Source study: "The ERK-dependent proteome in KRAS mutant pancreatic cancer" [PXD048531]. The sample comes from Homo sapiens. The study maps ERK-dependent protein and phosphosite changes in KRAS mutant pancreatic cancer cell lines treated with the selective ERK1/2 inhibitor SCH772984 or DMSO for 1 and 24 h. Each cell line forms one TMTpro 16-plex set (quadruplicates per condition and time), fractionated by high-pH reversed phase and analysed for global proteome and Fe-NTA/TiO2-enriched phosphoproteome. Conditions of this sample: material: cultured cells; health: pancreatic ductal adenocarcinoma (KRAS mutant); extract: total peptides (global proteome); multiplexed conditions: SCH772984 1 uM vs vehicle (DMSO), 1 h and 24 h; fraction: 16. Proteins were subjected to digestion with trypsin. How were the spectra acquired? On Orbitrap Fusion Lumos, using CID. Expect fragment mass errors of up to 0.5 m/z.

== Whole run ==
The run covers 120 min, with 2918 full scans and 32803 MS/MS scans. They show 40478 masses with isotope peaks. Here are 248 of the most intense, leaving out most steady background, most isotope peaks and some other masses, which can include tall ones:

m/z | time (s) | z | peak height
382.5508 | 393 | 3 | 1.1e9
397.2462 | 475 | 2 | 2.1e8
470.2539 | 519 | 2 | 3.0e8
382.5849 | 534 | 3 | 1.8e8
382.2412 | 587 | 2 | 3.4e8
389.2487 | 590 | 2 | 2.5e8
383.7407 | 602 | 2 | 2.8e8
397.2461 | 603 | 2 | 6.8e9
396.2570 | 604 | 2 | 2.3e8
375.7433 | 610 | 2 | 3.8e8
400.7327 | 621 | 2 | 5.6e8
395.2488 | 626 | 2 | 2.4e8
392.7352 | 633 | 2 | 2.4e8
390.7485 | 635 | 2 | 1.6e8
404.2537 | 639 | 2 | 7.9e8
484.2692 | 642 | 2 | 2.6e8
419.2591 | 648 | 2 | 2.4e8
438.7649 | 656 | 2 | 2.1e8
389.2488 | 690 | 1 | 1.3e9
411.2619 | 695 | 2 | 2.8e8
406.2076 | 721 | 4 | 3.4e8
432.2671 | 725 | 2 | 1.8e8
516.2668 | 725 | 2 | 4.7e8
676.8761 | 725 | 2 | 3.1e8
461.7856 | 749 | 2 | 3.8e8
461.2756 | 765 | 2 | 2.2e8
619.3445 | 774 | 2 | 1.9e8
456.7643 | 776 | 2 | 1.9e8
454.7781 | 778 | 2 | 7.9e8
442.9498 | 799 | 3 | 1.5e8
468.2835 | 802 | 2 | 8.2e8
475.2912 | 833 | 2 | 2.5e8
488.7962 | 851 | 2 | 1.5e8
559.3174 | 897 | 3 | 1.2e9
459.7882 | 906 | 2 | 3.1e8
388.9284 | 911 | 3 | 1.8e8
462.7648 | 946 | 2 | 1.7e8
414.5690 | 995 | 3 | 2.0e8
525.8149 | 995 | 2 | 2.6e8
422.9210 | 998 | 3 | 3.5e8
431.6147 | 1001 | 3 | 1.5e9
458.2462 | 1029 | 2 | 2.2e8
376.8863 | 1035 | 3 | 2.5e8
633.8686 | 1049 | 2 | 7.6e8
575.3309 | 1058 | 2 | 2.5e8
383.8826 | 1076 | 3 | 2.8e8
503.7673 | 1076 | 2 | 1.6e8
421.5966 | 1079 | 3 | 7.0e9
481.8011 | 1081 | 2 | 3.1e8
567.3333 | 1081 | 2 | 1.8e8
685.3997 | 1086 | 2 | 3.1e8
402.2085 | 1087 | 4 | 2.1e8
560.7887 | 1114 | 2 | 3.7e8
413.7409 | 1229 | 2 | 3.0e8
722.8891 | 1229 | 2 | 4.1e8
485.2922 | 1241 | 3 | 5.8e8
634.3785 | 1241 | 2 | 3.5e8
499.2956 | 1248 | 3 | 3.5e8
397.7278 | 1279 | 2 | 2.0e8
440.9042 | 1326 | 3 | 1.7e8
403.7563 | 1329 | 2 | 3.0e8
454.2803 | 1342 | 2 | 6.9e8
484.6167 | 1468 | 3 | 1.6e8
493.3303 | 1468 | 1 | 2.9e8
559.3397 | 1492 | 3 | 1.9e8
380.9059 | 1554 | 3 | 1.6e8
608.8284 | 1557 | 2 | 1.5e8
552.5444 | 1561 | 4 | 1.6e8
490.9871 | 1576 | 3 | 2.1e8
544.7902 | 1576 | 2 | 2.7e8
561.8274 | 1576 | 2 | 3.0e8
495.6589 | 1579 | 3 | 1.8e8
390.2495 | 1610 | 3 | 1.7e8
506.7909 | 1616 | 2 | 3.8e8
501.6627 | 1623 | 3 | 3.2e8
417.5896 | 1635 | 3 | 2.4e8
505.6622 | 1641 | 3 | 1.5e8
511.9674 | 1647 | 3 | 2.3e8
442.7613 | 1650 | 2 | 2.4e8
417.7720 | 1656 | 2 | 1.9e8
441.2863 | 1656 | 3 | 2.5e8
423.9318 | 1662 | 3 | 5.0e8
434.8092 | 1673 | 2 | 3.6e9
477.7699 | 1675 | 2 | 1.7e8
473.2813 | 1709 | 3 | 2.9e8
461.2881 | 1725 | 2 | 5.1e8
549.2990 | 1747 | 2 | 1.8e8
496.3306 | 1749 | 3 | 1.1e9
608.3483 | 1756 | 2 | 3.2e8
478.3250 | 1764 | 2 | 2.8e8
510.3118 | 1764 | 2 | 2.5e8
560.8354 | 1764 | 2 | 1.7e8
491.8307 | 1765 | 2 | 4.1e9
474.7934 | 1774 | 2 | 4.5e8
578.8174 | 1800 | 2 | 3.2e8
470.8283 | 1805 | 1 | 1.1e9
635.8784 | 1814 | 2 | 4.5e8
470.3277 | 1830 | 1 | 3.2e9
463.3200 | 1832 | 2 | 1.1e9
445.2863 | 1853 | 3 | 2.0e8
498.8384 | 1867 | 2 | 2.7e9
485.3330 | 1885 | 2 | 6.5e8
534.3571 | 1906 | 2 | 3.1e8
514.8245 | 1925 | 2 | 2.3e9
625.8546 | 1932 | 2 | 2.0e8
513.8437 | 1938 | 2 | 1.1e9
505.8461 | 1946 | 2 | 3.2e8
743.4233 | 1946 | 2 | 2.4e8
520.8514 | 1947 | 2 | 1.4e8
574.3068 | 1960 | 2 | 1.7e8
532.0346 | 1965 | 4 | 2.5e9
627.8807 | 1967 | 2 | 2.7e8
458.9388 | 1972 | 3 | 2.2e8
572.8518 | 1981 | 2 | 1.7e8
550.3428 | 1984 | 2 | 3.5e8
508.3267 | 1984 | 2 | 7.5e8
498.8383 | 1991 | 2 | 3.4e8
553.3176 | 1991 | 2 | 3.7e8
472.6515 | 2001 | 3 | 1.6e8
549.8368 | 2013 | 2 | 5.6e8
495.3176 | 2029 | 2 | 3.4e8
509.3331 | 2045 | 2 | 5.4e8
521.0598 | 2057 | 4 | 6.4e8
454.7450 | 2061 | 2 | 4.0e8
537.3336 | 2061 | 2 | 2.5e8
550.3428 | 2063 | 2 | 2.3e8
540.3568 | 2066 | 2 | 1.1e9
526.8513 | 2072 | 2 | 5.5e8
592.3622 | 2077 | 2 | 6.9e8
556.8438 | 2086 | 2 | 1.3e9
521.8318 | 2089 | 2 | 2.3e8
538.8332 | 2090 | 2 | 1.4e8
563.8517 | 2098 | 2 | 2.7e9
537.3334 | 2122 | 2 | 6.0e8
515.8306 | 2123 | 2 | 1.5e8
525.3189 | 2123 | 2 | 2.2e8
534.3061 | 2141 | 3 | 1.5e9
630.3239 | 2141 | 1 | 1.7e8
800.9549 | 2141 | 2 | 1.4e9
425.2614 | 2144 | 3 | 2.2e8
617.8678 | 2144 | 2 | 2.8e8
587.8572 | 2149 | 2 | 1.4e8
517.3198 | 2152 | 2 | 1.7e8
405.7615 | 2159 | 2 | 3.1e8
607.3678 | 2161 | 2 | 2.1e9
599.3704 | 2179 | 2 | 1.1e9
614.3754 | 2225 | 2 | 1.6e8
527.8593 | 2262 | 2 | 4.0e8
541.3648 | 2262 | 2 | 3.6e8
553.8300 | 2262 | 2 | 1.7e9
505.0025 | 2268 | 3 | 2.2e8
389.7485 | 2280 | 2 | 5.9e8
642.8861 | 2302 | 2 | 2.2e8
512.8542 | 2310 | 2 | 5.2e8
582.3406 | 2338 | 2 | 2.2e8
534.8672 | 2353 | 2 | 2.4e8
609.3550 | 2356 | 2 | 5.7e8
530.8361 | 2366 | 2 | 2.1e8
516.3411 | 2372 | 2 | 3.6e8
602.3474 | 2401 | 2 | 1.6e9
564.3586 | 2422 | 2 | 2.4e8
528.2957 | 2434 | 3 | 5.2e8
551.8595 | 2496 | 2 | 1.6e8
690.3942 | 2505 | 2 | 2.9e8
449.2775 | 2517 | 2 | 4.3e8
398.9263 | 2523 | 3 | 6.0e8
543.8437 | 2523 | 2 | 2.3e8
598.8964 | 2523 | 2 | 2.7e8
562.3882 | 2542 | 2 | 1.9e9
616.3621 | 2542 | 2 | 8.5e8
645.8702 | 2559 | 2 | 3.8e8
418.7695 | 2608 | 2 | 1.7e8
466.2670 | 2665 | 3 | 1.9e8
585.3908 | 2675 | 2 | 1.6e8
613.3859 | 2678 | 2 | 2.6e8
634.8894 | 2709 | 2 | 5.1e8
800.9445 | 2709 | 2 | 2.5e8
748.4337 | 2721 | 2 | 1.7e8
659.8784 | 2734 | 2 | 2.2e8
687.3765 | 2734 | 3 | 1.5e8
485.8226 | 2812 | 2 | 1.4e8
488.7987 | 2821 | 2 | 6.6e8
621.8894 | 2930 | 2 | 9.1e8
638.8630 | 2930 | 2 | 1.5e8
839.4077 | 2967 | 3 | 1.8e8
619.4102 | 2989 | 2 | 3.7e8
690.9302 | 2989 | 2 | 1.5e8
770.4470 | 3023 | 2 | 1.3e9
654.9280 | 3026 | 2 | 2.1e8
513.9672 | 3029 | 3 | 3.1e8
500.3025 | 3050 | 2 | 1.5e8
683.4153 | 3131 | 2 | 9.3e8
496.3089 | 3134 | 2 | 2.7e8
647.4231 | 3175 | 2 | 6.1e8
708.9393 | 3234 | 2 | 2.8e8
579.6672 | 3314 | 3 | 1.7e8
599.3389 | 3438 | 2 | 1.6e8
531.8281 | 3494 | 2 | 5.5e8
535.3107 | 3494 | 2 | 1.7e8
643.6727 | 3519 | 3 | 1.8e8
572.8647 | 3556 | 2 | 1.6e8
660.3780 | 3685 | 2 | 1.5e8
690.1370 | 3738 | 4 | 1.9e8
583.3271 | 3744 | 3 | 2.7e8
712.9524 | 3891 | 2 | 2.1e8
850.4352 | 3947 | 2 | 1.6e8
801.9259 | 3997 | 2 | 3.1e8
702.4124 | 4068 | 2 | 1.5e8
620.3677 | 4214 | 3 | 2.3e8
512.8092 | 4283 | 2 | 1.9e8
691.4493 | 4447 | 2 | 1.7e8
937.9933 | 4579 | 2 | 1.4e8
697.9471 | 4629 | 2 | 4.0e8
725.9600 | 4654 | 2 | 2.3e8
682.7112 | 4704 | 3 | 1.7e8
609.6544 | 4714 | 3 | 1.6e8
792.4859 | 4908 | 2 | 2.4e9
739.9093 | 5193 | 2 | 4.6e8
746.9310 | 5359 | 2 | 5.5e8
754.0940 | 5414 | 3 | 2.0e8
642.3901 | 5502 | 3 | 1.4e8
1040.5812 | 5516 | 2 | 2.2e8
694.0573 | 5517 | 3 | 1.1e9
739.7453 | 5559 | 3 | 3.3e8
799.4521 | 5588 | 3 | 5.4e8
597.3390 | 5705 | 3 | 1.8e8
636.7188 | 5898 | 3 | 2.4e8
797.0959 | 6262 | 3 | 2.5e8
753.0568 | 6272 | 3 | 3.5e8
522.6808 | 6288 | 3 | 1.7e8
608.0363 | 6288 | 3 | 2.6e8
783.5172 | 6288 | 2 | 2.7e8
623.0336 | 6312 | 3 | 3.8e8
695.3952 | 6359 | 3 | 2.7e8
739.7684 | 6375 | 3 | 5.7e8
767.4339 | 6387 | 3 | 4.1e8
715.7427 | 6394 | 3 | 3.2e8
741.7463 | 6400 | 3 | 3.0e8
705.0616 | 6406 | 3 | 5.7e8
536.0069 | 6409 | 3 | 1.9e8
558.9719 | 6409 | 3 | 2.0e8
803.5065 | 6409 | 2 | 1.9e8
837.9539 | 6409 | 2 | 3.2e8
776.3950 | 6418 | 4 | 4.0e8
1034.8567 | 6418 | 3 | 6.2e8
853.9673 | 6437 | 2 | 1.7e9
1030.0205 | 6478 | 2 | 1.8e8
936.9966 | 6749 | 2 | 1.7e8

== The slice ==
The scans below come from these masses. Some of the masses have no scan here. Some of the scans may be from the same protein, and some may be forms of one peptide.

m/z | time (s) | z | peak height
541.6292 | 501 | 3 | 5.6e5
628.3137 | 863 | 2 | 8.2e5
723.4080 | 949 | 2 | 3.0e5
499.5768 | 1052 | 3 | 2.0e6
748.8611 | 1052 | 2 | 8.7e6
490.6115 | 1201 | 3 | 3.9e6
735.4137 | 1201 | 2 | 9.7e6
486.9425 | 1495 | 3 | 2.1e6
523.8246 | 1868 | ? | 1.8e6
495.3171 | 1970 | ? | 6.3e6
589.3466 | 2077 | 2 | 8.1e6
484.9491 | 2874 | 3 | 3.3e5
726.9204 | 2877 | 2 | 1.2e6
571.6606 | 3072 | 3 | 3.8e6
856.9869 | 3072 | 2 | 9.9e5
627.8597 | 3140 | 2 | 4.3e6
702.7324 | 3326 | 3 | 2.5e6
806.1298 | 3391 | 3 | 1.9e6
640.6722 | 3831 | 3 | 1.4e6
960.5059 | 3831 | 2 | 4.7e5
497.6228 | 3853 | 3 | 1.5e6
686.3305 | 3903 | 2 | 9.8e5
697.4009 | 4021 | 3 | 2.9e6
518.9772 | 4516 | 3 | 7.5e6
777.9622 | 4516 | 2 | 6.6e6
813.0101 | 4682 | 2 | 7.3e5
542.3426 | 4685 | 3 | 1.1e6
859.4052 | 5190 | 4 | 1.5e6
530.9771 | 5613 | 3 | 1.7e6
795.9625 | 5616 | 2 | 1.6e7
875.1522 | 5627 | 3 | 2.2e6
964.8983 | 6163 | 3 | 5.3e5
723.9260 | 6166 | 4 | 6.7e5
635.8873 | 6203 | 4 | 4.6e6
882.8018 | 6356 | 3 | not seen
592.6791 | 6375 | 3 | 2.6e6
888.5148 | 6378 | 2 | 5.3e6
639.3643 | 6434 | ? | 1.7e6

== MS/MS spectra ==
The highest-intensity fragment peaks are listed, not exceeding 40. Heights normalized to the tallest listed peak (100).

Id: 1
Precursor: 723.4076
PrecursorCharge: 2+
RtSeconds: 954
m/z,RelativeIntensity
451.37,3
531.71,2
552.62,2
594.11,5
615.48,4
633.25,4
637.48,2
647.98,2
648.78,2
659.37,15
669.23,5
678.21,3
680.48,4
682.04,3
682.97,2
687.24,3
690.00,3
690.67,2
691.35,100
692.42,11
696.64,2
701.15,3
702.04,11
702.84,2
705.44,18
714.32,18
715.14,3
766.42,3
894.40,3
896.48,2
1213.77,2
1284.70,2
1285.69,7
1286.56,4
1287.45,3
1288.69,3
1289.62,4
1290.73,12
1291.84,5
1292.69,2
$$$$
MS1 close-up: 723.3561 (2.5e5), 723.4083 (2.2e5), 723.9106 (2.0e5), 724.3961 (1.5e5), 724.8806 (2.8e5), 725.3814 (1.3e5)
Plausible peptides:
  [TMTpro]-SGTSEQTK[TMTpro] (confidence 80%)
  another sequence or form (confidence 20%)
Source protein: Importin subunit alpha-1 (KPNA2, P52292), if the peptide is right
Explained peaks: y1 451.37, y2 552.62, b4 637.48, y3 680.48, parent-18^2 714.32, b5 766.42, b6 894.40

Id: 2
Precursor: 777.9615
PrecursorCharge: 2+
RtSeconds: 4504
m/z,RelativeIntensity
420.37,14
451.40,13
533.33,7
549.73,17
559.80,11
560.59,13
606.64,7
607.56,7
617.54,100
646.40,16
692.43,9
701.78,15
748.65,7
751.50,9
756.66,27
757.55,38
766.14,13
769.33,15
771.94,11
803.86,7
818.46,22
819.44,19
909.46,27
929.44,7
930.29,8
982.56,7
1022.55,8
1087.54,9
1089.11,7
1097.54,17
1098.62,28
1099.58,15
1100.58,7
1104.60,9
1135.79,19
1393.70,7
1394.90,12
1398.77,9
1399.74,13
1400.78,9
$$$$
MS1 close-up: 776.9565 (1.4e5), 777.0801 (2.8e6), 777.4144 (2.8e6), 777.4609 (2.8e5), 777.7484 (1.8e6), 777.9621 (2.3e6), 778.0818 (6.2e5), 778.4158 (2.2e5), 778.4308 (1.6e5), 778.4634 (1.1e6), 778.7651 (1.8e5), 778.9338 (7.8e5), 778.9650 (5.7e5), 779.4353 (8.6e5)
Plausible peptides:
  [TMTpro]-DLIGC[Carbamidomethyl]LQK[TMTpro] (confidence 99%)
Source protein: Nucleolar complex protein 2 homolog (NOC2L, Q9Y3T9)
Explained peaks: b1 420.37, y1 451.40, b2 533.33, b3 646.40, y3 692.43, parent-18^2 769.33, y5 909.46, y6 1022.55, b7-17 1087.54, b7 1104.60, y7 1135.79

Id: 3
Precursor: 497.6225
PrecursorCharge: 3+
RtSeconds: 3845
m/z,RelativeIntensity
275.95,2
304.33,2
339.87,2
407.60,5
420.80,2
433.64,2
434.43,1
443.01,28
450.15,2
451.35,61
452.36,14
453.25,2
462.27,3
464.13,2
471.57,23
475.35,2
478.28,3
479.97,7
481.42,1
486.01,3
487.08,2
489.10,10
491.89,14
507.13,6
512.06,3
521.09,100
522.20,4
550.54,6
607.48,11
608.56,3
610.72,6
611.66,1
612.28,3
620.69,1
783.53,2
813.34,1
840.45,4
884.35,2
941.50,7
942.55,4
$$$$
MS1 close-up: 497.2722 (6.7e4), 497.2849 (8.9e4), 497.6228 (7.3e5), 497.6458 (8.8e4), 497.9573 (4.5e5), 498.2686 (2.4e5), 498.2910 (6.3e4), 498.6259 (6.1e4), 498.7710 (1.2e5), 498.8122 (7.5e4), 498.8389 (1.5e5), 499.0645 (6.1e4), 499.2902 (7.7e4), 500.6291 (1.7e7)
Plausible peptides:
  [TMTpro]-M[Oxidation]VDFAGVK[TMTpro] (confidence 99%)
Source protein: Catechol O-methyltransferase (COMT, P21964)
Explained peaks: y2^2 275.95, y3^2 304.33, y4^2 339.87, b5^2 443.01, y1 451.35, b6^2 471.57, parent-18^3 491.89, b7^2 521.09, y2 550.54, y3 607.48, y3 isotope 608.56, b6 941.50, b6 isotope 942.55

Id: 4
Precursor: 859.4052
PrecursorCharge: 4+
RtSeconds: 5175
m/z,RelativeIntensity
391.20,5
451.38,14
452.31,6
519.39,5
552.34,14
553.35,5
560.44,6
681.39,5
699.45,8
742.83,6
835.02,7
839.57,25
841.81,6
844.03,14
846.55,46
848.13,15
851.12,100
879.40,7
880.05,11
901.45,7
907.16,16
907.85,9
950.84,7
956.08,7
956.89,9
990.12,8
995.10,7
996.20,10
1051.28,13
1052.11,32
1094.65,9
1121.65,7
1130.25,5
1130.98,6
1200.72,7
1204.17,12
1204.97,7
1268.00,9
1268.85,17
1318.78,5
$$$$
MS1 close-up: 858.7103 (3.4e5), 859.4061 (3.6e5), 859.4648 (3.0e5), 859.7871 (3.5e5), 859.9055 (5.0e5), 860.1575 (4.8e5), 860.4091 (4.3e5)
Plausible peptides:
  [TMTpro]-VEC[Carbamidomethyl]YDYDNDGSHDLIGTFQTTM[Oxidation]TK[TMTpro] (confidence 90%)
Source protein: Copine-3 (CPNE3, O75131)
Explained peaks: y1 451.38, y1 isotope 452.31, y2 552.34, y2 isotope 553.35, y3-18 681.39, y3 699.45, y5 901.45, y13^2 907.16, y14^2 950.84, b15^2 1051.28, b17^2 1130.25, b19^2 1268.00

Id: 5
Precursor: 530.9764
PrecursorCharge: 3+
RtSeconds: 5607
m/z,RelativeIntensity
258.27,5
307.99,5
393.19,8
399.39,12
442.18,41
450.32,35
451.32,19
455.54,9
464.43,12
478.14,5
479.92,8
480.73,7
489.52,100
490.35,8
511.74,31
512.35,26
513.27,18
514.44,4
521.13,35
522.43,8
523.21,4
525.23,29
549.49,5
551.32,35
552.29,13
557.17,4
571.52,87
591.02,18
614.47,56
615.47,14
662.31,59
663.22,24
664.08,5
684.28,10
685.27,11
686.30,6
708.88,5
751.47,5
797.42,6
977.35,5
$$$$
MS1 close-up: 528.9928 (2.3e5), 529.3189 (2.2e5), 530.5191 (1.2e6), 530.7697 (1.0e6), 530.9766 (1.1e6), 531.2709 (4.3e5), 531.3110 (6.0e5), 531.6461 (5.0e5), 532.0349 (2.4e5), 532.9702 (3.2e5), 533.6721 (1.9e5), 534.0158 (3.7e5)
Plausible peptides:
  [TMTpro]-LPVPESITGFAR (confidence 99%)
Source protein: CDGSH iron-sulfur domain-containing protein 2 (CISD2, Q8N5K1)
Explained peaks: y3 393.19, y4 450.32, b6-18^2 455.54, b6^2 464.43, y9^2 489.52, b7-18^2 511.74, b7^2 521.13, parent-18^3 525.23, y5 551.32, y5 isotope 552.29, b8^2 571.52, b9-18^2 591.02, b3 614.47, b3 isotope 615.47, b11^2 708.88, y7 751.47, y9 977.35

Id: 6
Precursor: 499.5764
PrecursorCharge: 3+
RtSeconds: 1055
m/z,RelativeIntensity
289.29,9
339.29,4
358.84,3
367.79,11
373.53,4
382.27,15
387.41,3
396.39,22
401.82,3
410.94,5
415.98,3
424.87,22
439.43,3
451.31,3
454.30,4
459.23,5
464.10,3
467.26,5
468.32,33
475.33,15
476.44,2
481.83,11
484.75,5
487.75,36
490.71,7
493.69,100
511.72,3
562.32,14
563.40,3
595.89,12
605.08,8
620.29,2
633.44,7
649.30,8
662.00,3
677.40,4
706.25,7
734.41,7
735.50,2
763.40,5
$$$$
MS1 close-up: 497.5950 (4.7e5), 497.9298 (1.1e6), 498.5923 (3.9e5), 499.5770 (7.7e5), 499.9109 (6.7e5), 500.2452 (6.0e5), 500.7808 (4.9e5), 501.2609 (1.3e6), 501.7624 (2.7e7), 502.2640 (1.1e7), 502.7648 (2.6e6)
Plausible peptides:
  [TMTpro]-SGGGGGGGGSSWGGR (confidence 99%)
Source protein: Heterogeneous nuclear ribonucleoprotein A0 (HNRNPA0, Q13151)
Explained peaks: y3 289.29, b7^2 367.79, y8^2 382.27, b8^2 396.39, b9^2 424.87, y10^2 439.43, y4 475.33, y4 isotope 476.44, parent-18^3 493.69, y5 562.32, b12-18^2 595.89, b12^2 605.08, b5 620.29, b13^2 633.44, y6 649.30, b6 677.40, b7 734.41, b7 isotope 735.50, y8 763.40

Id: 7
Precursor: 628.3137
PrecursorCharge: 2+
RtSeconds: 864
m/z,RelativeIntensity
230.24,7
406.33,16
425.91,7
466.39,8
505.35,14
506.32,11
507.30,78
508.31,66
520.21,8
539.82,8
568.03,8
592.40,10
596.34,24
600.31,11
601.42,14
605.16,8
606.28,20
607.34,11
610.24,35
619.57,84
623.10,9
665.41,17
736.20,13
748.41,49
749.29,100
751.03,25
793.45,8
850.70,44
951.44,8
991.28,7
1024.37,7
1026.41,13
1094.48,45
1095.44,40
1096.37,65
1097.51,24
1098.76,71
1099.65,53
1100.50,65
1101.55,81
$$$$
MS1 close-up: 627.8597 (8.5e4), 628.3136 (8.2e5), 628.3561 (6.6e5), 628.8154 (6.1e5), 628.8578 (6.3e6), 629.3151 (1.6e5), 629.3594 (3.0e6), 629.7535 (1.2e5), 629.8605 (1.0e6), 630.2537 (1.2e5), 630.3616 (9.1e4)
Plausible peptides:
  [TMTpro]-TVC[Carbamidomethyl]AGGC[Carbamidomethyl]AR (confidence 90%)
Source protein: Receptor tyrosine-protein kinase erbB-2 (ERBB2, P04626)
Explained peaks: b1 or y3 406.33, y8^2 425.91, b2 505.35, y5 520.21, parent-18^2 619.57, b3 665.41, b4 736.20, b5 793.45, y8 or b6 850.70

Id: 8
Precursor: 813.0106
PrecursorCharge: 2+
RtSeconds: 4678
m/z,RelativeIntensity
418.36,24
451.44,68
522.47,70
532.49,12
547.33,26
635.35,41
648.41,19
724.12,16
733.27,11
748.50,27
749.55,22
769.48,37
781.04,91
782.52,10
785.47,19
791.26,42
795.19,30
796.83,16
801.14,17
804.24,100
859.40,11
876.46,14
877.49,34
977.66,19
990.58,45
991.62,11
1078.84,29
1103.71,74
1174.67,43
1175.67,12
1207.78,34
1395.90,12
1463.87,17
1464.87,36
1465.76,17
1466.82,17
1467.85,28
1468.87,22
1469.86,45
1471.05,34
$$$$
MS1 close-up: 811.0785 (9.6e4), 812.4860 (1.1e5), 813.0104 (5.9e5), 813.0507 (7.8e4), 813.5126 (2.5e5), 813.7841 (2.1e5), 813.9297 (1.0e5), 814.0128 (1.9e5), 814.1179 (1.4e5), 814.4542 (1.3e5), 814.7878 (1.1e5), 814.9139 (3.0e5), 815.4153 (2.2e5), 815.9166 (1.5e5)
Plausible peptides:
  [TMTpro]-LETTQLLAK[TMTpro] (confidence 99%)
Source protein: Epimerase family protein SDR39U1 (SDR39U1, Q9NRG7)
Explained peaks: b1 418.36, y1 451.44, y2 522.47, b2 547.33, y3 635.35, b3 648.41, y4 748.50, parent-18^2 804.24, b5 877.49, y6 977.66, b6 990.58, b6 isotope 991.62, y7 1078.84, b7 1103.71, b8 1174.67, b8 isotope 1175.67, y8 1207.78

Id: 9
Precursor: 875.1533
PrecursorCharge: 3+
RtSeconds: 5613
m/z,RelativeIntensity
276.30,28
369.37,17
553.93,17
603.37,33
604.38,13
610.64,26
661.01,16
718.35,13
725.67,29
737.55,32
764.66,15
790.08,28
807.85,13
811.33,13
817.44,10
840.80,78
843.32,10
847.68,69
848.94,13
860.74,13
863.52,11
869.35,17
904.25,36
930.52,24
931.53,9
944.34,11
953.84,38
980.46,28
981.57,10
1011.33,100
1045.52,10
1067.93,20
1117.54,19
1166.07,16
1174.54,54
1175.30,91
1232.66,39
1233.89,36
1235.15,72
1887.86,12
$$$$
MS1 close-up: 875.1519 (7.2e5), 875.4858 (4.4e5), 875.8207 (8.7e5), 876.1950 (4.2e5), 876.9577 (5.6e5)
Plausible peptides:
  [TMTpro]-K[TMTpro]PGTNLTEEDLVDIVDTR (confidence 99%)
Source protein: UPF0489 protein C5orf22 (C5orf22, Q49AR2)
Explained peaks: y2 276.30, b1^2 369.37, b5^2 553.93, y5 603.37, y5 isotope 604.38, b6^2 610.64, b7^2 661.01, y6 718.35, b8^2 725.67, b1 737.55, b9^2 790.08, y7 817.44, b10^2 847.68, a3 863.52, parent-18^3 869.35, b11^2 904.25, y8 930.52, y8 isotope 931.53, y17^2 944.34, b12^2 953.84, b13^2 1011.33, y9 1045.52, b14^2 1067.93, b15^2 1117.54, b16-18^2 or b16-17^2 1166.07, y10 or b16^2 1174.54

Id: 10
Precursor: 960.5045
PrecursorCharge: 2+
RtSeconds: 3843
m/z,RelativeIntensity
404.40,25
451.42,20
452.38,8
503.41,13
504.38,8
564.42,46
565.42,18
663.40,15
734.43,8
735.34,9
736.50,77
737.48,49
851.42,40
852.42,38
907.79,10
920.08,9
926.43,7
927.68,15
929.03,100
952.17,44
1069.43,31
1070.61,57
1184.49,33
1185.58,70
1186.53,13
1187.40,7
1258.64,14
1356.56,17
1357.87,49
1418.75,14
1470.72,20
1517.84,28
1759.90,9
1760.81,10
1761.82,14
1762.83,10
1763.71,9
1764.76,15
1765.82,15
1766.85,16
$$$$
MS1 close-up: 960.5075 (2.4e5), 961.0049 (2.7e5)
Plausible peptides:
  [TMTpro]-VVC[Carbamidomethyl]AGYDN[Deamidated]GDIK[TMTpro] (confidence 99%)
Source protein: Dynein axonemal assembly factor 10 (DNAAF10, Q96MX6)
Explained peaks: b1 404.40, y1 451.42, y1 isotope 452.38, b2 503.41, y2 564.42, y2 isotope 565.42, b3 663.40, b4 734.43, y4 736.50, y5 851.42, a6 926.43, b7 1069.43, b8 1184.49, b10 1356.56

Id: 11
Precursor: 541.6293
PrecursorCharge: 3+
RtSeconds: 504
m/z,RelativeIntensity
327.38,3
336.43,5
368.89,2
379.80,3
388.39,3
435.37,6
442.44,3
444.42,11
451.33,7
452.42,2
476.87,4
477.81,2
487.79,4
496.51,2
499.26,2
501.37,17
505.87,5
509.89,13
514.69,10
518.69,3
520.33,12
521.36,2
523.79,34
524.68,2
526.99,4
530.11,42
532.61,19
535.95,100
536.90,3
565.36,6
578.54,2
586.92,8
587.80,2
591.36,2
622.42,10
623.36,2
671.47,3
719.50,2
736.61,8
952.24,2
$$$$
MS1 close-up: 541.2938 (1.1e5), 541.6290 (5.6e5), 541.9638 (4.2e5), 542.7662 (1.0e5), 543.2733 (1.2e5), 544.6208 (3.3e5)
Plausible peptides:
  [TMTpro]-HTQSENGNK[TMTpro] (confidence 99%)
Source protein: PMS1 protein homolog 1 (PMS1, P54277)
Explained peaks: b4^2 379.80, b1 442.44, b5^2 444.42, y1 451.33, y1 isotope 452.42, y6^2 476.87, b6^2 501.37, b7^2 530.11, parent-18^3 535.95, y2 565.36, b8^2 586.92, y3 622.42, y3 isotope 623.36, b3 671.47

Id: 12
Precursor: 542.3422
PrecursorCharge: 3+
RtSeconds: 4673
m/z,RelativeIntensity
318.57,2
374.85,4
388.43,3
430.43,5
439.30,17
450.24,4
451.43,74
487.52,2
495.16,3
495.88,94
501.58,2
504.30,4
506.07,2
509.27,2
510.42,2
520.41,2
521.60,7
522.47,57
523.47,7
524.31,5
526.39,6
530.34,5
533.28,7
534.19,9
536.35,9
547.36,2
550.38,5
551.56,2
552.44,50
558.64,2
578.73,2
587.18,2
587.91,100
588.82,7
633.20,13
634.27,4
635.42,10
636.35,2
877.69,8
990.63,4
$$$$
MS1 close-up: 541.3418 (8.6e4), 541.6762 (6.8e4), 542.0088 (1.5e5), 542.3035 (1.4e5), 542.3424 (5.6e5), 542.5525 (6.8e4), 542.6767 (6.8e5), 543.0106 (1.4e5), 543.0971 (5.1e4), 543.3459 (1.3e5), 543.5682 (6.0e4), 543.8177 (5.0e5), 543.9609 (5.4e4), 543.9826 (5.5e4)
Same neutral mass as scan 8, at another charge and at about the same time. Shared peaks include scan 8's b5, b6, y1, y2 and y3.
Plausible peptides:
  [TMTpro]-LETTQLLAK[TMTpro] (confidence 99%)
Source protein: Epimerase family protein SDR39U1 (SDR39U1, Q9NRG7)
Explained peaks: y4^2 374.85, y1 451.43, b6^2 495.88, y2 522.47, y2 isotope 523.47, parent-18^3 536.35, b7^2 552.44, b8^2 587.91, y3 635.42, y3 isotope 636.35, b5 877.69, b6 990.63

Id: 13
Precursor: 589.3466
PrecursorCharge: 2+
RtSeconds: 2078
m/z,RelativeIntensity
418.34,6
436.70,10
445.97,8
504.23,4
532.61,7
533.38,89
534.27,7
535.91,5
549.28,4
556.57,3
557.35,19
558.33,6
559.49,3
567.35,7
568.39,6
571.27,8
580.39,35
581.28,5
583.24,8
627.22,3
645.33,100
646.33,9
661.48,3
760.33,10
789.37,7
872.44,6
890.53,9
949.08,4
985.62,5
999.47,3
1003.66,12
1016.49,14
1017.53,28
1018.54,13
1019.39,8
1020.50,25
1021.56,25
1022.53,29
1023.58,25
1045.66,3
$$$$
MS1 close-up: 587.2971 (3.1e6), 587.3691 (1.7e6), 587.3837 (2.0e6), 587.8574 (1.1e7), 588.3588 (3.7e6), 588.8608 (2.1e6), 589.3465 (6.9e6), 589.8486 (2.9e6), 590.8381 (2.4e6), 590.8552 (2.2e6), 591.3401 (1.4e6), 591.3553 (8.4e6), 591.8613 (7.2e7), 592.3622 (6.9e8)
Plausible peptides:
  [TMTpro]-LDQQTLR (confidence 99%)
Source protein: Origin recognition complex subunit 2 (ORC2, Q13416)
Explained peaks: b1 418.34, b2 533.38, b2 isotope 534.27, parent-18^2 580.39, y5-18 627.22, y5 645.33, y5 isotope 646.33, b3 661.48, y6 760.33, b4 789.37, b5-18 872.44, b5 890.53, b6-18 985.62, b6 1003.66

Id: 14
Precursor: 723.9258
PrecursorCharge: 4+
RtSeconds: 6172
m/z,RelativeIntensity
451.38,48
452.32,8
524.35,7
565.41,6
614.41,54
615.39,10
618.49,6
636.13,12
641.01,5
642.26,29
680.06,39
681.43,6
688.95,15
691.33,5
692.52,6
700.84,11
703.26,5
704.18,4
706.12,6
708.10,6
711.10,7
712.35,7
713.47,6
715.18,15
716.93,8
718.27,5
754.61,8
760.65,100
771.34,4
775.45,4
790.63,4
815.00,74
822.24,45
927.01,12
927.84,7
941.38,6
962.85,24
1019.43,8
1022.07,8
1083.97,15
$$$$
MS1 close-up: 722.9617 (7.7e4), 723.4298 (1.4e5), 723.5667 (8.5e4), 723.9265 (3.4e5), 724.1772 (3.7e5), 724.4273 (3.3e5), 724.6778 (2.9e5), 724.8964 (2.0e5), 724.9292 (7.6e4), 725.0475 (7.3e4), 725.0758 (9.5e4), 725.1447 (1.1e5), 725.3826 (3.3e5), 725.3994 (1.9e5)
Plausible peptides:
  [TMTpro]-GQNALVELQTQRPIALELYK[TMTpro] (confidence 90%)
Source protein: HBS1-like protein (HBS1L, Q9Y450)
Explained peaks: y1 451.38, y1 isotope 452.32, y2 614.41, y2 isotope 615.39, b10^2 680.06, b5-17 771.34, b12^2 822.24, b14^2 927.01, b15^2 962.85, b17^2 1083.97

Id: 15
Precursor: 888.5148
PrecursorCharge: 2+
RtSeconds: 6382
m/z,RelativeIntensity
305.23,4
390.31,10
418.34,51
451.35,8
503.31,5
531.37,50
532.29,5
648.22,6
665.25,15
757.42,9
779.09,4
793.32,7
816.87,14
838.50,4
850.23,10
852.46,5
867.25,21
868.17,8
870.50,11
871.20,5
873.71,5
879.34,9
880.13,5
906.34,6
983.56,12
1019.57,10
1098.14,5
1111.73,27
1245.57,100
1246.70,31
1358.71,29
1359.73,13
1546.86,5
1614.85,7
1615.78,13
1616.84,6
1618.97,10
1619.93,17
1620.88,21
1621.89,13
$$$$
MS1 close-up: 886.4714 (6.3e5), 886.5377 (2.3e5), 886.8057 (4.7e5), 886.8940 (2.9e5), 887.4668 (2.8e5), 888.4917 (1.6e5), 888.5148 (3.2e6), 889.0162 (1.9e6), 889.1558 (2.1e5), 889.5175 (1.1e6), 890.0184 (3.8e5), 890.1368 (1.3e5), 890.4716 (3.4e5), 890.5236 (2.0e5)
Plausible peptides:
  [TMTpro]-LLPELLQPYTER (confidence 99%)
Source protein: Bifunctional coenzyme A synthase (COASY, Q13057)
Explained peaks: a1 390.31, b1 418.34, a2 503.31, b2 531.37, b2 isotope 532.29, y5-17 648.22, y5 665.25, b4 757.42, y6 793.32, b5-18 852.46, b5 870.50, parent-18^2 879.34, y7 906.34, b6 983.56, y8 1019.57, b7 1111.73, y10 1245.57, y10 isotope 1246.70, y11 1358.71, y11 isotope 1359.73

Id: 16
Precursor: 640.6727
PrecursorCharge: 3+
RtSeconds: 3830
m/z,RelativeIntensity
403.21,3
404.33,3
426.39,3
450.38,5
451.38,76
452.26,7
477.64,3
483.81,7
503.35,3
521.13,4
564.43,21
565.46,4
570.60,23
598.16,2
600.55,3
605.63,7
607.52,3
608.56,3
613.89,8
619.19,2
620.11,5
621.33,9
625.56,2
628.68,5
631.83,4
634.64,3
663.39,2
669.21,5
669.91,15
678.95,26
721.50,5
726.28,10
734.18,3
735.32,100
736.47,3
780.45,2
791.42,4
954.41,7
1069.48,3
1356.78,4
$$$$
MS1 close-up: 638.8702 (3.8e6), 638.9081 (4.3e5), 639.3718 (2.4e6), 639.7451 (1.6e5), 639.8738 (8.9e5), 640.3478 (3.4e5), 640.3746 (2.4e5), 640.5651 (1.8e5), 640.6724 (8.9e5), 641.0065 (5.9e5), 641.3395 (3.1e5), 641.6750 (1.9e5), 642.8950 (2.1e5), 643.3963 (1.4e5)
Same neutral mass as scan 10, in a different charge state and at about the same time. Recurring here: that scan's b2, b3, b7, b10, y1 and y2.
Plausible peptides:
  [TMTpro]-VVC[Carbamidomethyl]AGYDN[Deamidated]GDIK[TMTpro] (confidence 98%)
Source protein: Dynein axonemal assembly factor 10 (DNAAF10, Q96MX6)
Explained peaks: y5^2 426.39, y1 451.38, y1 isotope 452.26, b6^2 477.64, y6^2 483.81, b2 503.35, y2 564.43, b9^2 621.33, b3 663.39, b10-18^2 669.91, b10^2 678.95, b11-18^2 726.28, b11^2 735.32, b5 791.42, b6 954.41, b7 1069.48, b10 1356.78

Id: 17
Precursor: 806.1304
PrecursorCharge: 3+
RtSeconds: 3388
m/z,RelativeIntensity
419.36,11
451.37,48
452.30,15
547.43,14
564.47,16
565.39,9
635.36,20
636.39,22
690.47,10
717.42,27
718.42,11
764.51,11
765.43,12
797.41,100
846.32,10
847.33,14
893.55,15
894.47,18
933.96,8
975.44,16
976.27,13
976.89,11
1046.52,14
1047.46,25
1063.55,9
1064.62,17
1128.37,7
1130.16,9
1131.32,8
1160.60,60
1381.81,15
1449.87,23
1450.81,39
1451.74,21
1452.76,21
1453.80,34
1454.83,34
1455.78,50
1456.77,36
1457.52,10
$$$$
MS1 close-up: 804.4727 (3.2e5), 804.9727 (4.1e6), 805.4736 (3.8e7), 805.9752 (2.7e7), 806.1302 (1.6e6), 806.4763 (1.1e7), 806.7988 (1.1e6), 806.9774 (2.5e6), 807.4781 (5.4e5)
Plausible peptides:
  [TMTpro]-ESGSEK[TMTpro]PSEDVLVK[TMTpro] (confidence 60%)
  [TMTpro]-EIIFTSGATESNNIAIK[TMTpro] (confidence 5%)
  another sequence or form (confidence 35%)
Source protein: A-kinase anchor protein 17A (AKAP17A, Q02040), if the peptide is right
Explained peaks for the first candidate: y1 451.37, y1 isotope 452.30, y7^2 547.43, b12^2 933.96

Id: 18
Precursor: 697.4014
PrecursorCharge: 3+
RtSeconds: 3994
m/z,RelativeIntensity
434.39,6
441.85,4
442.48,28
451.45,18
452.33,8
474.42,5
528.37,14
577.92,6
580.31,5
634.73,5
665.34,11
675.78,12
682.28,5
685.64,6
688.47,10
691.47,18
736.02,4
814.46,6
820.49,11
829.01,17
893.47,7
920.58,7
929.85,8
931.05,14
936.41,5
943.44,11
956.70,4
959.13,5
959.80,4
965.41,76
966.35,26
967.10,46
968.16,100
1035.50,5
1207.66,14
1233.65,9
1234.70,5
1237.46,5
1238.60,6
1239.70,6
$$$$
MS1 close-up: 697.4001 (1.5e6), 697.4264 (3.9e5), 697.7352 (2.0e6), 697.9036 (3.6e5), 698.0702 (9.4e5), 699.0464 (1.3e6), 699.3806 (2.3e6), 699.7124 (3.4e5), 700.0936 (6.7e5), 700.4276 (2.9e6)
Plausible peptides:
  [TMTpro]-EWAMNVGDK[TMTpro]K[TMTpro] (confidence 99%)
Source protein: Catechol O-methyltransferase (COMT, P21964)
Explained peaks: y2^2 442.48, y1 451.45, y4^2 528.37, y5^2 577.92, b3 691.47, y8^2 736.02, b9^2 820.49, y9^2 829.01, b5 936.41, b6 1035.50, b8 1207.66

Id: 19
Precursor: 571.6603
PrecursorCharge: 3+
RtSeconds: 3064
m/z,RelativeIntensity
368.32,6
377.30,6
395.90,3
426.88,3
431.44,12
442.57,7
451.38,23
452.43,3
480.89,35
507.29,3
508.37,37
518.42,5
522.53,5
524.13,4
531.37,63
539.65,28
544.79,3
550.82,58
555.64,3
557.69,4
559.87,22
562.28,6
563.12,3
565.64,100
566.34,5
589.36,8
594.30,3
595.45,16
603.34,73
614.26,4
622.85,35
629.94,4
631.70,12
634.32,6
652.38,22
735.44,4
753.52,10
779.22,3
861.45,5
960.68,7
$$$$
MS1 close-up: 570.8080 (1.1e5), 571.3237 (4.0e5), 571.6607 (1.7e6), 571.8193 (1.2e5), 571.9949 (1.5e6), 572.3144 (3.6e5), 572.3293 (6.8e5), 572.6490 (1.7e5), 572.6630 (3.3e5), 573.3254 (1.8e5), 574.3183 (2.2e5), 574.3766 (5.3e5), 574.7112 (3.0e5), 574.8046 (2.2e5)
Plausible peptides:
  [TMTpro]-DVAAEAVTGSGK[TMTpro] (confidence 99%)
Source protein: ATP-dependent RNA helicase DDX55 (DDX55, Q8NHQ9)
Explained peaks: y5^2 377.30, y6^2 426.88, b6^2 431.44, y1 451.38, y1 isotope 452.43, b7^2 480.89, y2 508.37, b8^2 531.37, b9-18^2 550.82, b9^2 559.87, parent-18^3 565.64, y3 595.45, b10^2 603.34, b11-18^2 622.85, b11^2 631.70, y4 652.38, y5-18 735.44, y5 753.52, b6 861.45, b7 960.68

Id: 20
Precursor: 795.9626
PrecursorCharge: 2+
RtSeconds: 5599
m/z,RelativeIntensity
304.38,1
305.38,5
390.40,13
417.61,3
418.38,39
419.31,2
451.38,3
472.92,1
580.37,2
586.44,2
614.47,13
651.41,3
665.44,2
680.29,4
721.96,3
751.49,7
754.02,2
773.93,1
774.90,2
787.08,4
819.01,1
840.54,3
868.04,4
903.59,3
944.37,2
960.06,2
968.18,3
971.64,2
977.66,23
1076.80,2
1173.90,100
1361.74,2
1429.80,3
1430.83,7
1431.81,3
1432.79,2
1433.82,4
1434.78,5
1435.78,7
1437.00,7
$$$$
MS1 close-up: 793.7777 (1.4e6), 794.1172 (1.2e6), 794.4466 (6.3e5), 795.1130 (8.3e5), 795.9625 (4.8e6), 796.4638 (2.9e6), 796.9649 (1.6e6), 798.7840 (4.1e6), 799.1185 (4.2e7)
The same neutral mass as scan 5, at another charge and at about the same time. The peaks in common include scan 5's b3, y7 and y9.
Plausible peptides:
  [TMTpro]-LPVPESITGFAR (confidence 90%)
Source protein: CDGSH iron-sulfur domain-containing protein 2 (CISD2, Q8N5K1)
Explained peaks: a1 390.40, b1 418.38, b1 isotope 419.31, a3 586.44, b3 614.47, y7 751.49, parent-18^2 787.08, b5 840.54, y9 977.66, y11 1173.90

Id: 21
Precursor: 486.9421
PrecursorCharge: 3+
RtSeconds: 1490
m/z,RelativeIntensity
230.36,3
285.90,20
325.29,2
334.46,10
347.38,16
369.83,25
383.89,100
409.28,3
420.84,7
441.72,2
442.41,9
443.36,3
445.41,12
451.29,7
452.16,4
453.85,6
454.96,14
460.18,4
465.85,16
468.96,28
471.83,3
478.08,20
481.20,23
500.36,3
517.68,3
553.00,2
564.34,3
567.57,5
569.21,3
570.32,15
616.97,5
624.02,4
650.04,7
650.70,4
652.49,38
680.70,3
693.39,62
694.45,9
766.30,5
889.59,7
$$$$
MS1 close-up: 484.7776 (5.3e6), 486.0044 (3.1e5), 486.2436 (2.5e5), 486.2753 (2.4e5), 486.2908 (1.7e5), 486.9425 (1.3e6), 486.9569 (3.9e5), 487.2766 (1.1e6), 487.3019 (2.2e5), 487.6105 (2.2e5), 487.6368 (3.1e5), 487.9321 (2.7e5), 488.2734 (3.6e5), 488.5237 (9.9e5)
Plausible peptides:
  [TMTpro]-HGAPAAPSPPPR (confidence 98%)
Source protein: TBC1 domain family member 10B (TBC1D10B, Q4KMP7)
Explained peaks: b3^2 285.90, b4^2 334.46, b5^2 369.83, b1 442.41, b1 isotope 443.36, y9^2 445.41, b7^2 453.85, b3 570.32, y9 889.59

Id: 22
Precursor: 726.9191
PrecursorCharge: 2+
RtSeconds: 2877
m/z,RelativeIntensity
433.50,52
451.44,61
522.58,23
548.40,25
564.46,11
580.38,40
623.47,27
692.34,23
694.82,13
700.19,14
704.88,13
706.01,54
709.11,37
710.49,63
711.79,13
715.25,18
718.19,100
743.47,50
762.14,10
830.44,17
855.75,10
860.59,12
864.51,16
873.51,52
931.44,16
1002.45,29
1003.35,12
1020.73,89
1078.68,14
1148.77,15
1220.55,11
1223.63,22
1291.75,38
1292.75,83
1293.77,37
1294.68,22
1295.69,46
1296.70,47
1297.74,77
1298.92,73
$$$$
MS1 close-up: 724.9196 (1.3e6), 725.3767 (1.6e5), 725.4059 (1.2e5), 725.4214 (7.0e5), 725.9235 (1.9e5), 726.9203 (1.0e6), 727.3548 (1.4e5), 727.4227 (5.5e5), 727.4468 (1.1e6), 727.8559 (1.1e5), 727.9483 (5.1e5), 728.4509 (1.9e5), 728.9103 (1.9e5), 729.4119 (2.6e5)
Plausible peptides:
  [TMTpro]-QFYSTAK[TMTpro] (confidence 99%)
Source protein: PMS1 protein homolog 1 (PMS1, P54277)
Explained peaks: b1 or y1-18 433.50, y1 451.44, y2 522.58, b2 580.38, y3 623.47, y4 710.49, parent-18^2 718.19, b3 743.47, b4 830.44, y5 873.51, b5 931.44, b6 1002.45, b6 isotope 1003.35, y6 1020.73

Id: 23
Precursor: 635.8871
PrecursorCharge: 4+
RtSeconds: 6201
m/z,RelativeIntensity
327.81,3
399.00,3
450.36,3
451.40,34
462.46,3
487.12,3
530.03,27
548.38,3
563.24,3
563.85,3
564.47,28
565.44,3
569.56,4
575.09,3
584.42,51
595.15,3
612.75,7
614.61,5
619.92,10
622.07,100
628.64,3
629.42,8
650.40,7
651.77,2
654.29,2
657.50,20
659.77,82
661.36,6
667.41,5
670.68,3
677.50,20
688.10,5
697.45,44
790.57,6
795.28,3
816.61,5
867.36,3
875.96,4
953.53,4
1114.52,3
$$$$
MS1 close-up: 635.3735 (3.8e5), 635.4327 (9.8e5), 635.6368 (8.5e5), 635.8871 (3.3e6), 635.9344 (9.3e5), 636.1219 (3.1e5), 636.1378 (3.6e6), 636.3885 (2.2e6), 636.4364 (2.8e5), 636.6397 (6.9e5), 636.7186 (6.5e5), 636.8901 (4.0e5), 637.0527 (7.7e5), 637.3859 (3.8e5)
Plausible peptides:
  [TMTpro]-K[TMTpro]ADVDAIHEYLLLK[TMTpro] (confidence 99%)
Source protein: Probable ATP-dependent RNA helicase DDX41 (DDX41, Q9UJV9)
Explained peaks: y1 451.40, b3^2 462.46, b9^3 530.03, y2 564.47, y2 isotope 565.44, b5^2 569.56, b10^3 584.42, b11^3 622.07, b12^3 659.77, b7^2 661.36, y3 677.50, b13^3 697.45, b10^2 875.96, y5 953.53

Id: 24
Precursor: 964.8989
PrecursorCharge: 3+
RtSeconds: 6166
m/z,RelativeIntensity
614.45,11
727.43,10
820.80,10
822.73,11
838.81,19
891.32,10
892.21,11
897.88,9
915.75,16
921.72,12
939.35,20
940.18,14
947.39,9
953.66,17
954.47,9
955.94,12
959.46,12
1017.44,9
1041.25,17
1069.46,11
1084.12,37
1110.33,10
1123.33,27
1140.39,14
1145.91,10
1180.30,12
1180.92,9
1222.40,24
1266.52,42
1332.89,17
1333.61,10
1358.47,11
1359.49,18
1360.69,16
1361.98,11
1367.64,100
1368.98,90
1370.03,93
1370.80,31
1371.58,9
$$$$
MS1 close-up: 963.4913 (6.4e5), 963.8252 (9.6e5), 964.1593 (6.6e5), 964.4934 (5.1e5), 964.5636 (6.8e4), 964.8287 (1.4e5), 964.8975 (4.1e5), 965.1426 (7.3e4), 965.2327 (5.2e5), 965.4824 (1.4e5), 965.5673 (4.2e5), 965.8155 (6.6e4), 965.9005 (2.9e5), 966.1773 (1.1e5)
Plausible peptides:
  [TMTpro]-GQNALVELQTQRPIALELYK[TMTpro] (confidence 90%)
Source protein: HBS1-like protein (HBS1L, Q9Y450)
Explained peaks: y2 614.45, y3 727.43, y13^2 939.35, b15-18^2 953.66, b18^2 1140.39, y19^2 1266.52

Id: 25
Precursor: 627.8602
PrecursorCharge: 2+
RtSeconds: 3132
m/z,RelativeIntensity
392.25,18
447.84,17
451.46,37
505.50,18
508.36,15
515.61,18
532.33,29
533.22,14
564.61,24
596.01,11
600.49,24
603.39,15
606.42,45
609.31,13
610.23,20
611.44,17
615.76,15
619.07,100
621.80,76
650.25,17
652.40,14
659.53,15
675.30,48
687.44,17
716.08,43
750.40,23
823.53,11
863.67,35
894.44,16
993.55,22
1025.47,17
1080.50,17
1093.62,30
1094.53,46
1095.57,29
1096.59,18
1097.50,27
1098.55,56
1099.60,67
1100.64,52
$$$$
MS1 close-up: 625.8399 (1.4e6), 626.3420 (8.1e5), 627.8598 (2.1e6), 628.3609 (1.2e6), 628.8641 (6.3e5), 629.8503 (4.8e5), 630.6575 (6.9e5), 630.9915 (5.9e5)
Plausible peptides:
  [TMTpro]-SIFGNAVSR (confidence 99%)
Source protein: DNA mismatch repair protein Mlh1 (MLH1, P40692)
Explained peaks: b1 392.25, b2 505.50, y6 603.39, parent-18^2 619.07, b3 652.40, y7 750.40, b5 823.53, y8 863.67, b6 894.44, b7 993.55, b8 1080.50

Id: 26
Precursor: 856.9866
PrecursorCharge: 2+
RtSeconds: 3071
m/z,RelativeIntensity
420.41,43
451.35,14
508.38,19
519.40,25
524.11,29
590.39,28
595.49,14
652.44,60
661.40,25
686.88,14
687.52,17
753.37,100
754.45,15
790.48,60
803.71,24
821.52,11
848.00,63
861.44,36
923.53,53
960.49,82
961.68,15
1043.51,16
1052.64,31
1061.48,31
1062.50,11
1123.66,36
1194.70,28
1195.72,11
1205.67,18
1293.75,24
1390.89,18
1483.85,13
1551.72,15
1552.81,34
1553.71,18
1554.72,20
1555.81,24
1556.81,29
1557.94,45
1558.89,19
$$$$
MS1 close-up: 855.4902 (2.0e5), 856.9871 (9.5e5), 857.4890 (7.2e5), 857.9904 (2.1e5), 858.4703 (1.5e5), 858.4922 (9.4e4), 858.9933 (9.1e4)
Same neutral mass as scan 19, in a different charge state and at about the same time. Shared peaks include scan 19's b6, b7, y1, y2, y3, y4 and y5.
Plausible peptides:
  [TMTpro]-DVAAEAVTGSGK[TMTpro] (confidence 99%)
Source protein: ATP-dependent RNA helicase DDX55 (DDX55, Q8NHQ9)
Explained peaks: b1 420.41, y1 451.35, y2 508.38, b2 519.40, b3 590.39, y3 595.49, y4 652.44, b4 661.40, y5 753.37, y5 isotope 754.45, b5 790.48, parent-18^2 848.00, b6 861.44, y7 923.53, b7 960.49, b7 isotope 961.68, b8-18 1043.51, y8 1052.64, b8 1061.48, b8 isotope 1062.50, y9 1123.66, y10 1194.70, y10 isotope 1195.72, b10 1205.67, y11 1293.75

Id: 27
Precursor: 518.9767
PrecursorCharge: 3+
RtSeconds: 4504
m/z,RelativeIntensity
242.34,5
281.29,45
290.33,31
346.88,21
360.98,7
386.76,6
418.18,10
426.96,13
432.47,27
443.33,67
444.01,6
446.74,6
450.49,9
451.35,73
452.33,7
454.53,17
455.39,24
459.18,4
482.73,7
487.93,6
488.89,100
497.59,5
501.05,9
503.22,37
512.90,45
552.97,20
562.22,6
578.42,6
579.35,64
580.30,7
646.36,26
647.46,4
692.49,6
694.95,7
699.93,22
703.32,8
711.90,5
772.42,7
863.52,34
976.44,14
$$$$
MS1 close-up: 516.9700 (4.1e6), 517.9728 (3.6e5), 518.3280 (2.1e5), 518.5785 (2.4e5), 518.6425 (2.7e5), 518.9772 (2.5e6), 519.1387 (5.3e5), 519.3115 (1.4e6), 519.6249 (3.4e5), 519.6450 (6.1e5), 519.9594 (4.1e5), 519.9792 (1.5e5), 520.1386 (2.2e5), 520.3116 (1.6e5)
The same neutral mass as scan 2, in a different charge state and at about the same time. The peaks in common include that scan's b3, y1 and y3.
Plausible peptides:
  [TMTpro]-DLIGC[Carbamidomethyl]LQK[TMTpro] (confidence 99%)
Source protein: Nucleolar complex protein 2 homolog (NOC2L, Q9Y3T9)
Explained peaks: y2^2 290.33, y3^2 346.88, y4-17^2 or y4-18^2 418.18, y4^2 426.96, b5^2 432.47, y1 451.35, y1 isotope 452.33, y5^2 455.39, b6^2 488.89, parent-18^3 512.90, b7^2 552.97, y2 579.35, y2 isotope 580.30, b3 646.36, b3 isotope 647.46, y3 692.49, b4 703.32, b5 863.52, b6 976.44

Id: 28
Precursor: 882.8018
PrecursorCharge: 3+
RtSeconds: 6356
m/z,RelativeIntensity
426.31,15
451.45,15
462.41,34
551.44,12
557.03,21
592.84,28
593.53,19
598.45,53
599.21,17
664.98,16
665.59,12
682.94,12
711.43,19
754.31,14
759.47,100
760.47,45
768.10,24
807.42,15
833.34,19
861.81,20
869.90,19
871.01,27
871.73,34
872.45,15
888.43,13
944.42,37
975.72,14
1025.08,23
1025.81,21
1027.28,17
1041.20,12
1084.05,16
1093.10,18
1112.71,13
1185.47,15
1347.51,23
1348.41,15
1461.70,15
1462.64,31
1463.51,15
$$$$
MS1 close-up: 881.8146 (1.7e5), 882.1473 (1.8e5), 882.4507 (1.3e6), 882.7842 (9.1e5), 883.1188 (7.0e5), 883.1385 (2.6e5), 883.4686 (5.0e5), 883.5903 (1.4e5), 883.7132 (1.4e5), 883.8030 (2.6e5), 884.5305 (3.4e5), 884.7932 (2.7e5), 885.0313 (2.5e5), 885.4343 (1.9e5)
Plausible peptides:
  [TMTpro]-FVNDLGVDEAGIDQDGVFK[TMTpro] (confidence 90%)
Source protein: Ubiquitin-protein ligase E3B (UBE3B, Q7Z3V4)
Explained peaks: y1 451.45, b2 551.44, y7^2 557.03, y2 598.45, b3 665.59, b10^2 682.94, b11^2 711.43, y4 754.31, b12^2 768.10, b16^2 975.72, b17^2 1025.08, y7 1112.71

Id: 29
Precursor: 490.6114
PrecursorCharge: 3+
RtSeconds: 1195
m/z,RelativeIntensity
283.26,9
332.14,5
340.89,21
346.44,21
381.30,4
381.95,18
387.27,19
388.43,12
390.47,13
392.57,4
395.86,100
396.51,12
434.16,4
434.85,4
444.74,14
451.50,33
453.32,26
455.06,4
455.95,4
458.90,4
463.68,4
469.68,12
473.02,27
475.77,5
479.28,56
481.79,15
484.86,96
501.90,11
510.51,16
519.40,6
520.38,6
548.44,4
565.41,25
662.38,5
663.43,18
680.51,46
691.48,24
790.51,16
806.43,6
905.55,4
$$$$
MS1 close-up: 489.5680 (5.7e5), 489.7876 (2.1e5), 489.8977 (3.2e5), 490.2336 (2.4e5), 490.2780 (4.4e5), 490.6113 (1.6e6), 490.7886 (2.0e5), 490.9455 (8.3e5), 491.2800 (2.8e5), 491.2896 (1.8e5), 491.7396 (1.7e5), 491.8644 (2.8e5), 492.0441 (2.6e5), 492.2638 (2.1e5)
Plausible peptides:
  [TMTpro]-SQGNVDNK[TMTpro] (confidence 99%)
Source protein: Mortality factor 4-like protein 2 (MORF4L2, Q15014)
Explained peaks: y2^2 283.26, y3^2 340.89, b4^2 346.44, y4-18^2 381.30, y4^2 390.47, b5^2 395.86, y1 451.50, b6^2 453.32, y6^2 475.77, parent-18^3 484.86, b7^2 510.51, b2 520.38, y2-17 548.44, y2 565.41, y3-18 662.38, y3-17 663.43, y3 680.51, b4 691.48, b5 790.51, b6 905.55

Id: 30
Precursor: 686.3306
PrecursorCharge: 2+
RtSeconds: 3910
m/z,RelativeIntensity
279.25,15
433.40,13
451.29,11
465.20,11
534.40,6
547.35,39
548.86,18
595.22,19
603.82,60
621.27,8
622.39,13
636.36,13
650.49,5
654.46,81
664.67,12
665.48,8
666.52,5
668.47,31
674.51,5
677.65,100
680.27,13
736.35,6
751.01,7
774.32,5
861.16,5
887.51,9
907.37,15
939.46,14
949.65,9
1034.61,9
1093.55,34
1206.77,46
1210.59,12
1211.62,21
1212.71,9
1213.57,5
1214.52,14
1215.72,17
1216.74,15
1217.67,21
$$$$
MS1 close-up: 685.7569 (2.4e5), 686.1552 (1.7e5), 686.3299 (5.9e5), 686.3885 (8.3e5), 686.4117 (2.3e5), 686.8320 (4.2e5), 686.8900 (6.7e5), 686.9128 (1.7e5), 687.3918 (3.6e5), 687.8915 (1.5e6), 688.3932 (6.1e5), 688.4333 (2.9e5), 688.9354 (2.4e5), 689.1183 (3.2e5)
Plausible peptides:
  [TMTpro]-QTSDGNWLM[Oxidation] (confidence 99%)
Source protein: Copine-3 (CPNE3, O75131)
Explained peaks: y2 279.25, b1 433.40, y3 465.20, b2 534.40, b3 621.27, y5 636.36, parent-18^2 677.65, b4 736.35, b6 907.37, y8 939.46, b7 1093.55, b8 1206.77

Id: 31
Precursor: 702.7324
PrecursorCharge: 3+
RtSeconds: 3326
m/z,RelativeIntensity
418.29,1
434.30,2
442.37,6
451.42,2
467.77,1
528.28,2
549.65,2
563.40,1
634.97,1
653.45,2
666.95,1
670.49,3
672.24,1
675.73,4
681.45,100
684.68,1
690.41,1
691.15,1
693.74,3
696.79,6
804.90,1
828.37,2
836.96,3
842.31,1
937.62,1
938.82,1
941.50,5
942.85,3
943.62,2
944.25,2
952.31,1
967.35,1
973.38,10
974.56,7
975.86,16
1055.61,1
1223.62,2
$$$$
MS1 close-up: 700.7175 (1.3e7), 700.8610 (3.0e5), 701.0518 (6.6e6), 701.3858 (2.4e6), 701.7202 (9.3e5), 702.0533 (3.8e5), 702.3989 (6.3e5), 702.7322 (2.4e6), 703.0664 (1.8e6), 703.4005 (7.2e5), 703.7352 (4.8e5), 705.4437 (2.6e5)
Plausible peptides:
  [TMTpro]-EWAM[Oxidation]NVGDK[TMTpro]K[TMTpro] (confidence 90%)
Source protein: Catechol O-methyltransferase (COMT, P21964)
Explained peaks: b1 434.30, y2^2 442.37, parent-18^3 696.79, y9^2 836.96

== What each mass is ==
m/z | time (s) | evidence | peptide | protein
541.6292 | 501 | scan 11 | [TMTpro]-HTQSENGNK[TMTpro] | PMS1
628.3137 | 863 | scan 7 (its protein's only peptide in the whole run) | [TMTpro]-TVC[Carbamidomethyl]AGGC[Carbamidomethyl]AR | ERBB2 (rests on one peptide)
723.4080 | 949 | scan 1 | [TMTpro]-SGTSEQTK[TMTpro] (uncertain) | KPNA2, if the peptide is right
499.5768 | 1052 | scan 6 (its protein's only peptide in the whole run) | [TMTpro]-SGGGGGGGGSSWGGR | HNRNPA0 (rests on one peptide)
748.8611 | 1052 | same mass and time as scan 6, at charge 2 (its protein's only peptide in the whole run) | [TMTpro]-SGGGGGGGGSSWGGR | HNRNPA0 (rests on one peptide)
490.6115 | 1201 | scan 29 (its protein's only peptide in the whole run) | [TMTpro]-SQGNVDNK[TMTpro] | MORF4L2 (rests on one peptide)
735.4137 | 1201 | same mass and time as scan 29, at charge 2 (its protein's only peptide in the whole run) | [TMTpro]-SQGNVDNK[TMTpro] | MORF4L2 (rests on one peptide)
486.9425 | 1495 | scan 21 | [TMTpro]-HGAPAAPSPPPR | TBC1D10B
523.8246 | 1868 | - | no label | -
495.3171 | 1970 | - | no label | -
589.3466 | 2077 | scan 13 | [TMTpro]-LDQQTLR | ORC2
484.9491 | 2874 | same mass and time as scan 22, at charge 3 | [TMTpro]-QFYSTAK[TMTpro] | PMS1
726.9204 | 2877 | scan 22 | [TMTpro]-QFYSTAK[TMTpro] | PMS1
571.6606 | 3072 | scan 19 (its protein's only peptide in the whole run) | [TMTpro]-DVAAEAVTGSGK[TMTpro] | DDX55 (rests on one peptide)
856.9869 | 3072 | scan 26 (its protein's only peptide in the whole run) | [TMTpro]-DVAAEAVTGSGK[TMTpro] | DDX55 (rests on one peptide)
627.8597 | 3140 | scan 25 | [TMTpro]-SIFGNAVSR | MLH1
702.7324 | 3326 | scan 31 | [TMTpro]-EWAM[Oxidation]NVGDK[TMTpro]K[TMTpro] | COMT
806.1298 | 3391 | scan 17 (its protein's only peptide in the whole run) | [TMTpro]-ESGSEK[TMTpro]PSEDVLVK[TMTpro] (uncertain) | AKAP17A, if the peptide is right (rests on one peptide)
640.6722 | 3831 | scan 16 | [TMTpro]-VVC[Carbamidomethyl]AGYDN[Deamidated]GDIK[TMTpro] | DNAAF10
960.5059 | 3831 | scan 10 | [TMTpro]-VVC[Carbamidomethyl]AGYDN[Deamidated]GDIK[TMTpro] | DNAAF10
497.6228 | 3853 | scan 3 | [TMTpro]-M[Oxidation]VDFAGVK[TMTpro] | COMT
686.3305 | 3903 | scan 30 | [TMTpro]-QTSDGNWLM[Oxidation] | CPNE3
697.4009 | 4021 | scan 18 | [TMTpro]-EWAMNVGDK[TMTpro]K[TMTpro] | COMT
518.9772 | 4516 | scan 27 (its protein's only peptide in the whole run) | [TMTpro]-DLIGC[Carbamidomethyl]LQK[TMTpro] | NOC2L (rests on one peptide)
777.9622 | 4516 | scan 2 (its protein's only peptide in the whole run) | [TMTpro]-DLIGC[Carbamidomethyl]LQK[TMTpro] | NOC2L (rests on one peptide)
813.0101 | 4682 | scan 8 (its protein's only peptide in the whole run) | [TMTpro]-LETTQLLAK[TMTpro] | SDR39U1 (rests on one peptide)
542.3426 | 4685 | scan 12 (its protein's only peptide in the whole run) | [TMTpro]-LETTQLLAK[TMTpro] | SDR39U1 (rests on one peptide)
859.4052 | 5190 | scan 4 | [TMTpro]-VEC[Carbamidomethyl]YDYDNDGSHDLIGTFQTTM[Oxidation]TK[TMTpro] | CPNE3
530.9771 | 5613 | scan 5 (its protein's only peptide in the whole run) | [TMTpro]-LPVPESITGFAR | CISD2 (rests on one peptide)
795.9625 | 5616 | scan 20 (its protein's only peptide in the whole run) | [TMTpro]-LPVPESITGFAR | CISD2 (rests on one peptide)
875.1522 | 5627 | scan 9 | [TMTpro]-K[TMTpro]PGTNLTEEDLVDIVDTR | C5orf22
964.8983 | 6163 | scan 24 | [TMTpro]-GQNALVELQTQRPIALELYK[TMTpro] | HBS1L
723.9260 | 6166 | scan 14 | [TMTpro]-GQNALVELQTQRPIALELYK[TMTpro] | HBS1L
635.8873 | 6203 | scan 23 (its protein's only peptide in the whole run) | [TMTpro]-K[TMTpro]ADVDAIHEYLLLK[TMTpro] | DDX41 (rests on one peptide)
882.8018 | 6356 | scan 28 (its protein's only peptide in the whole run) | [TMTpro]-FVNDLGVDEAGIDQDGVFK[TMTpro] | UBE3B (rests on one peptide)
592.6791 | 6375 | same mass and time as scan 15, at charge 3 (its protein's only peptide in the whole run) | [TMTpro]-LLPELLQPYTER | COASY (rests on one peptide)
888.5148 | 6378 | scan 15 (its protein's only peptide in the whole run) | [TMTpro]-LLPELLQPYTER | COASY (rests on one peptide)
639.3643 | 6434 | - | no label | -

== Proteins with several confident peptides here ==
- Scans 3, 18 and 31: 2 peptides of Catechol O-methyltransferase (COMT, P21964). These scans cover residues 87-96 and 152-159 of its 271 residues.
- Scans 4 and 30: 2 peptides of Copine-3 (CPNE3, O75131). These scans cover residues 168-176 and 212-235 of its 537 residues.
- Scans 11 and 22: 2 peptides of PMS1 protein homolog 1 (PMS1, P54277). These scans cover residues 157-163 and 464-472 of its 932 residues.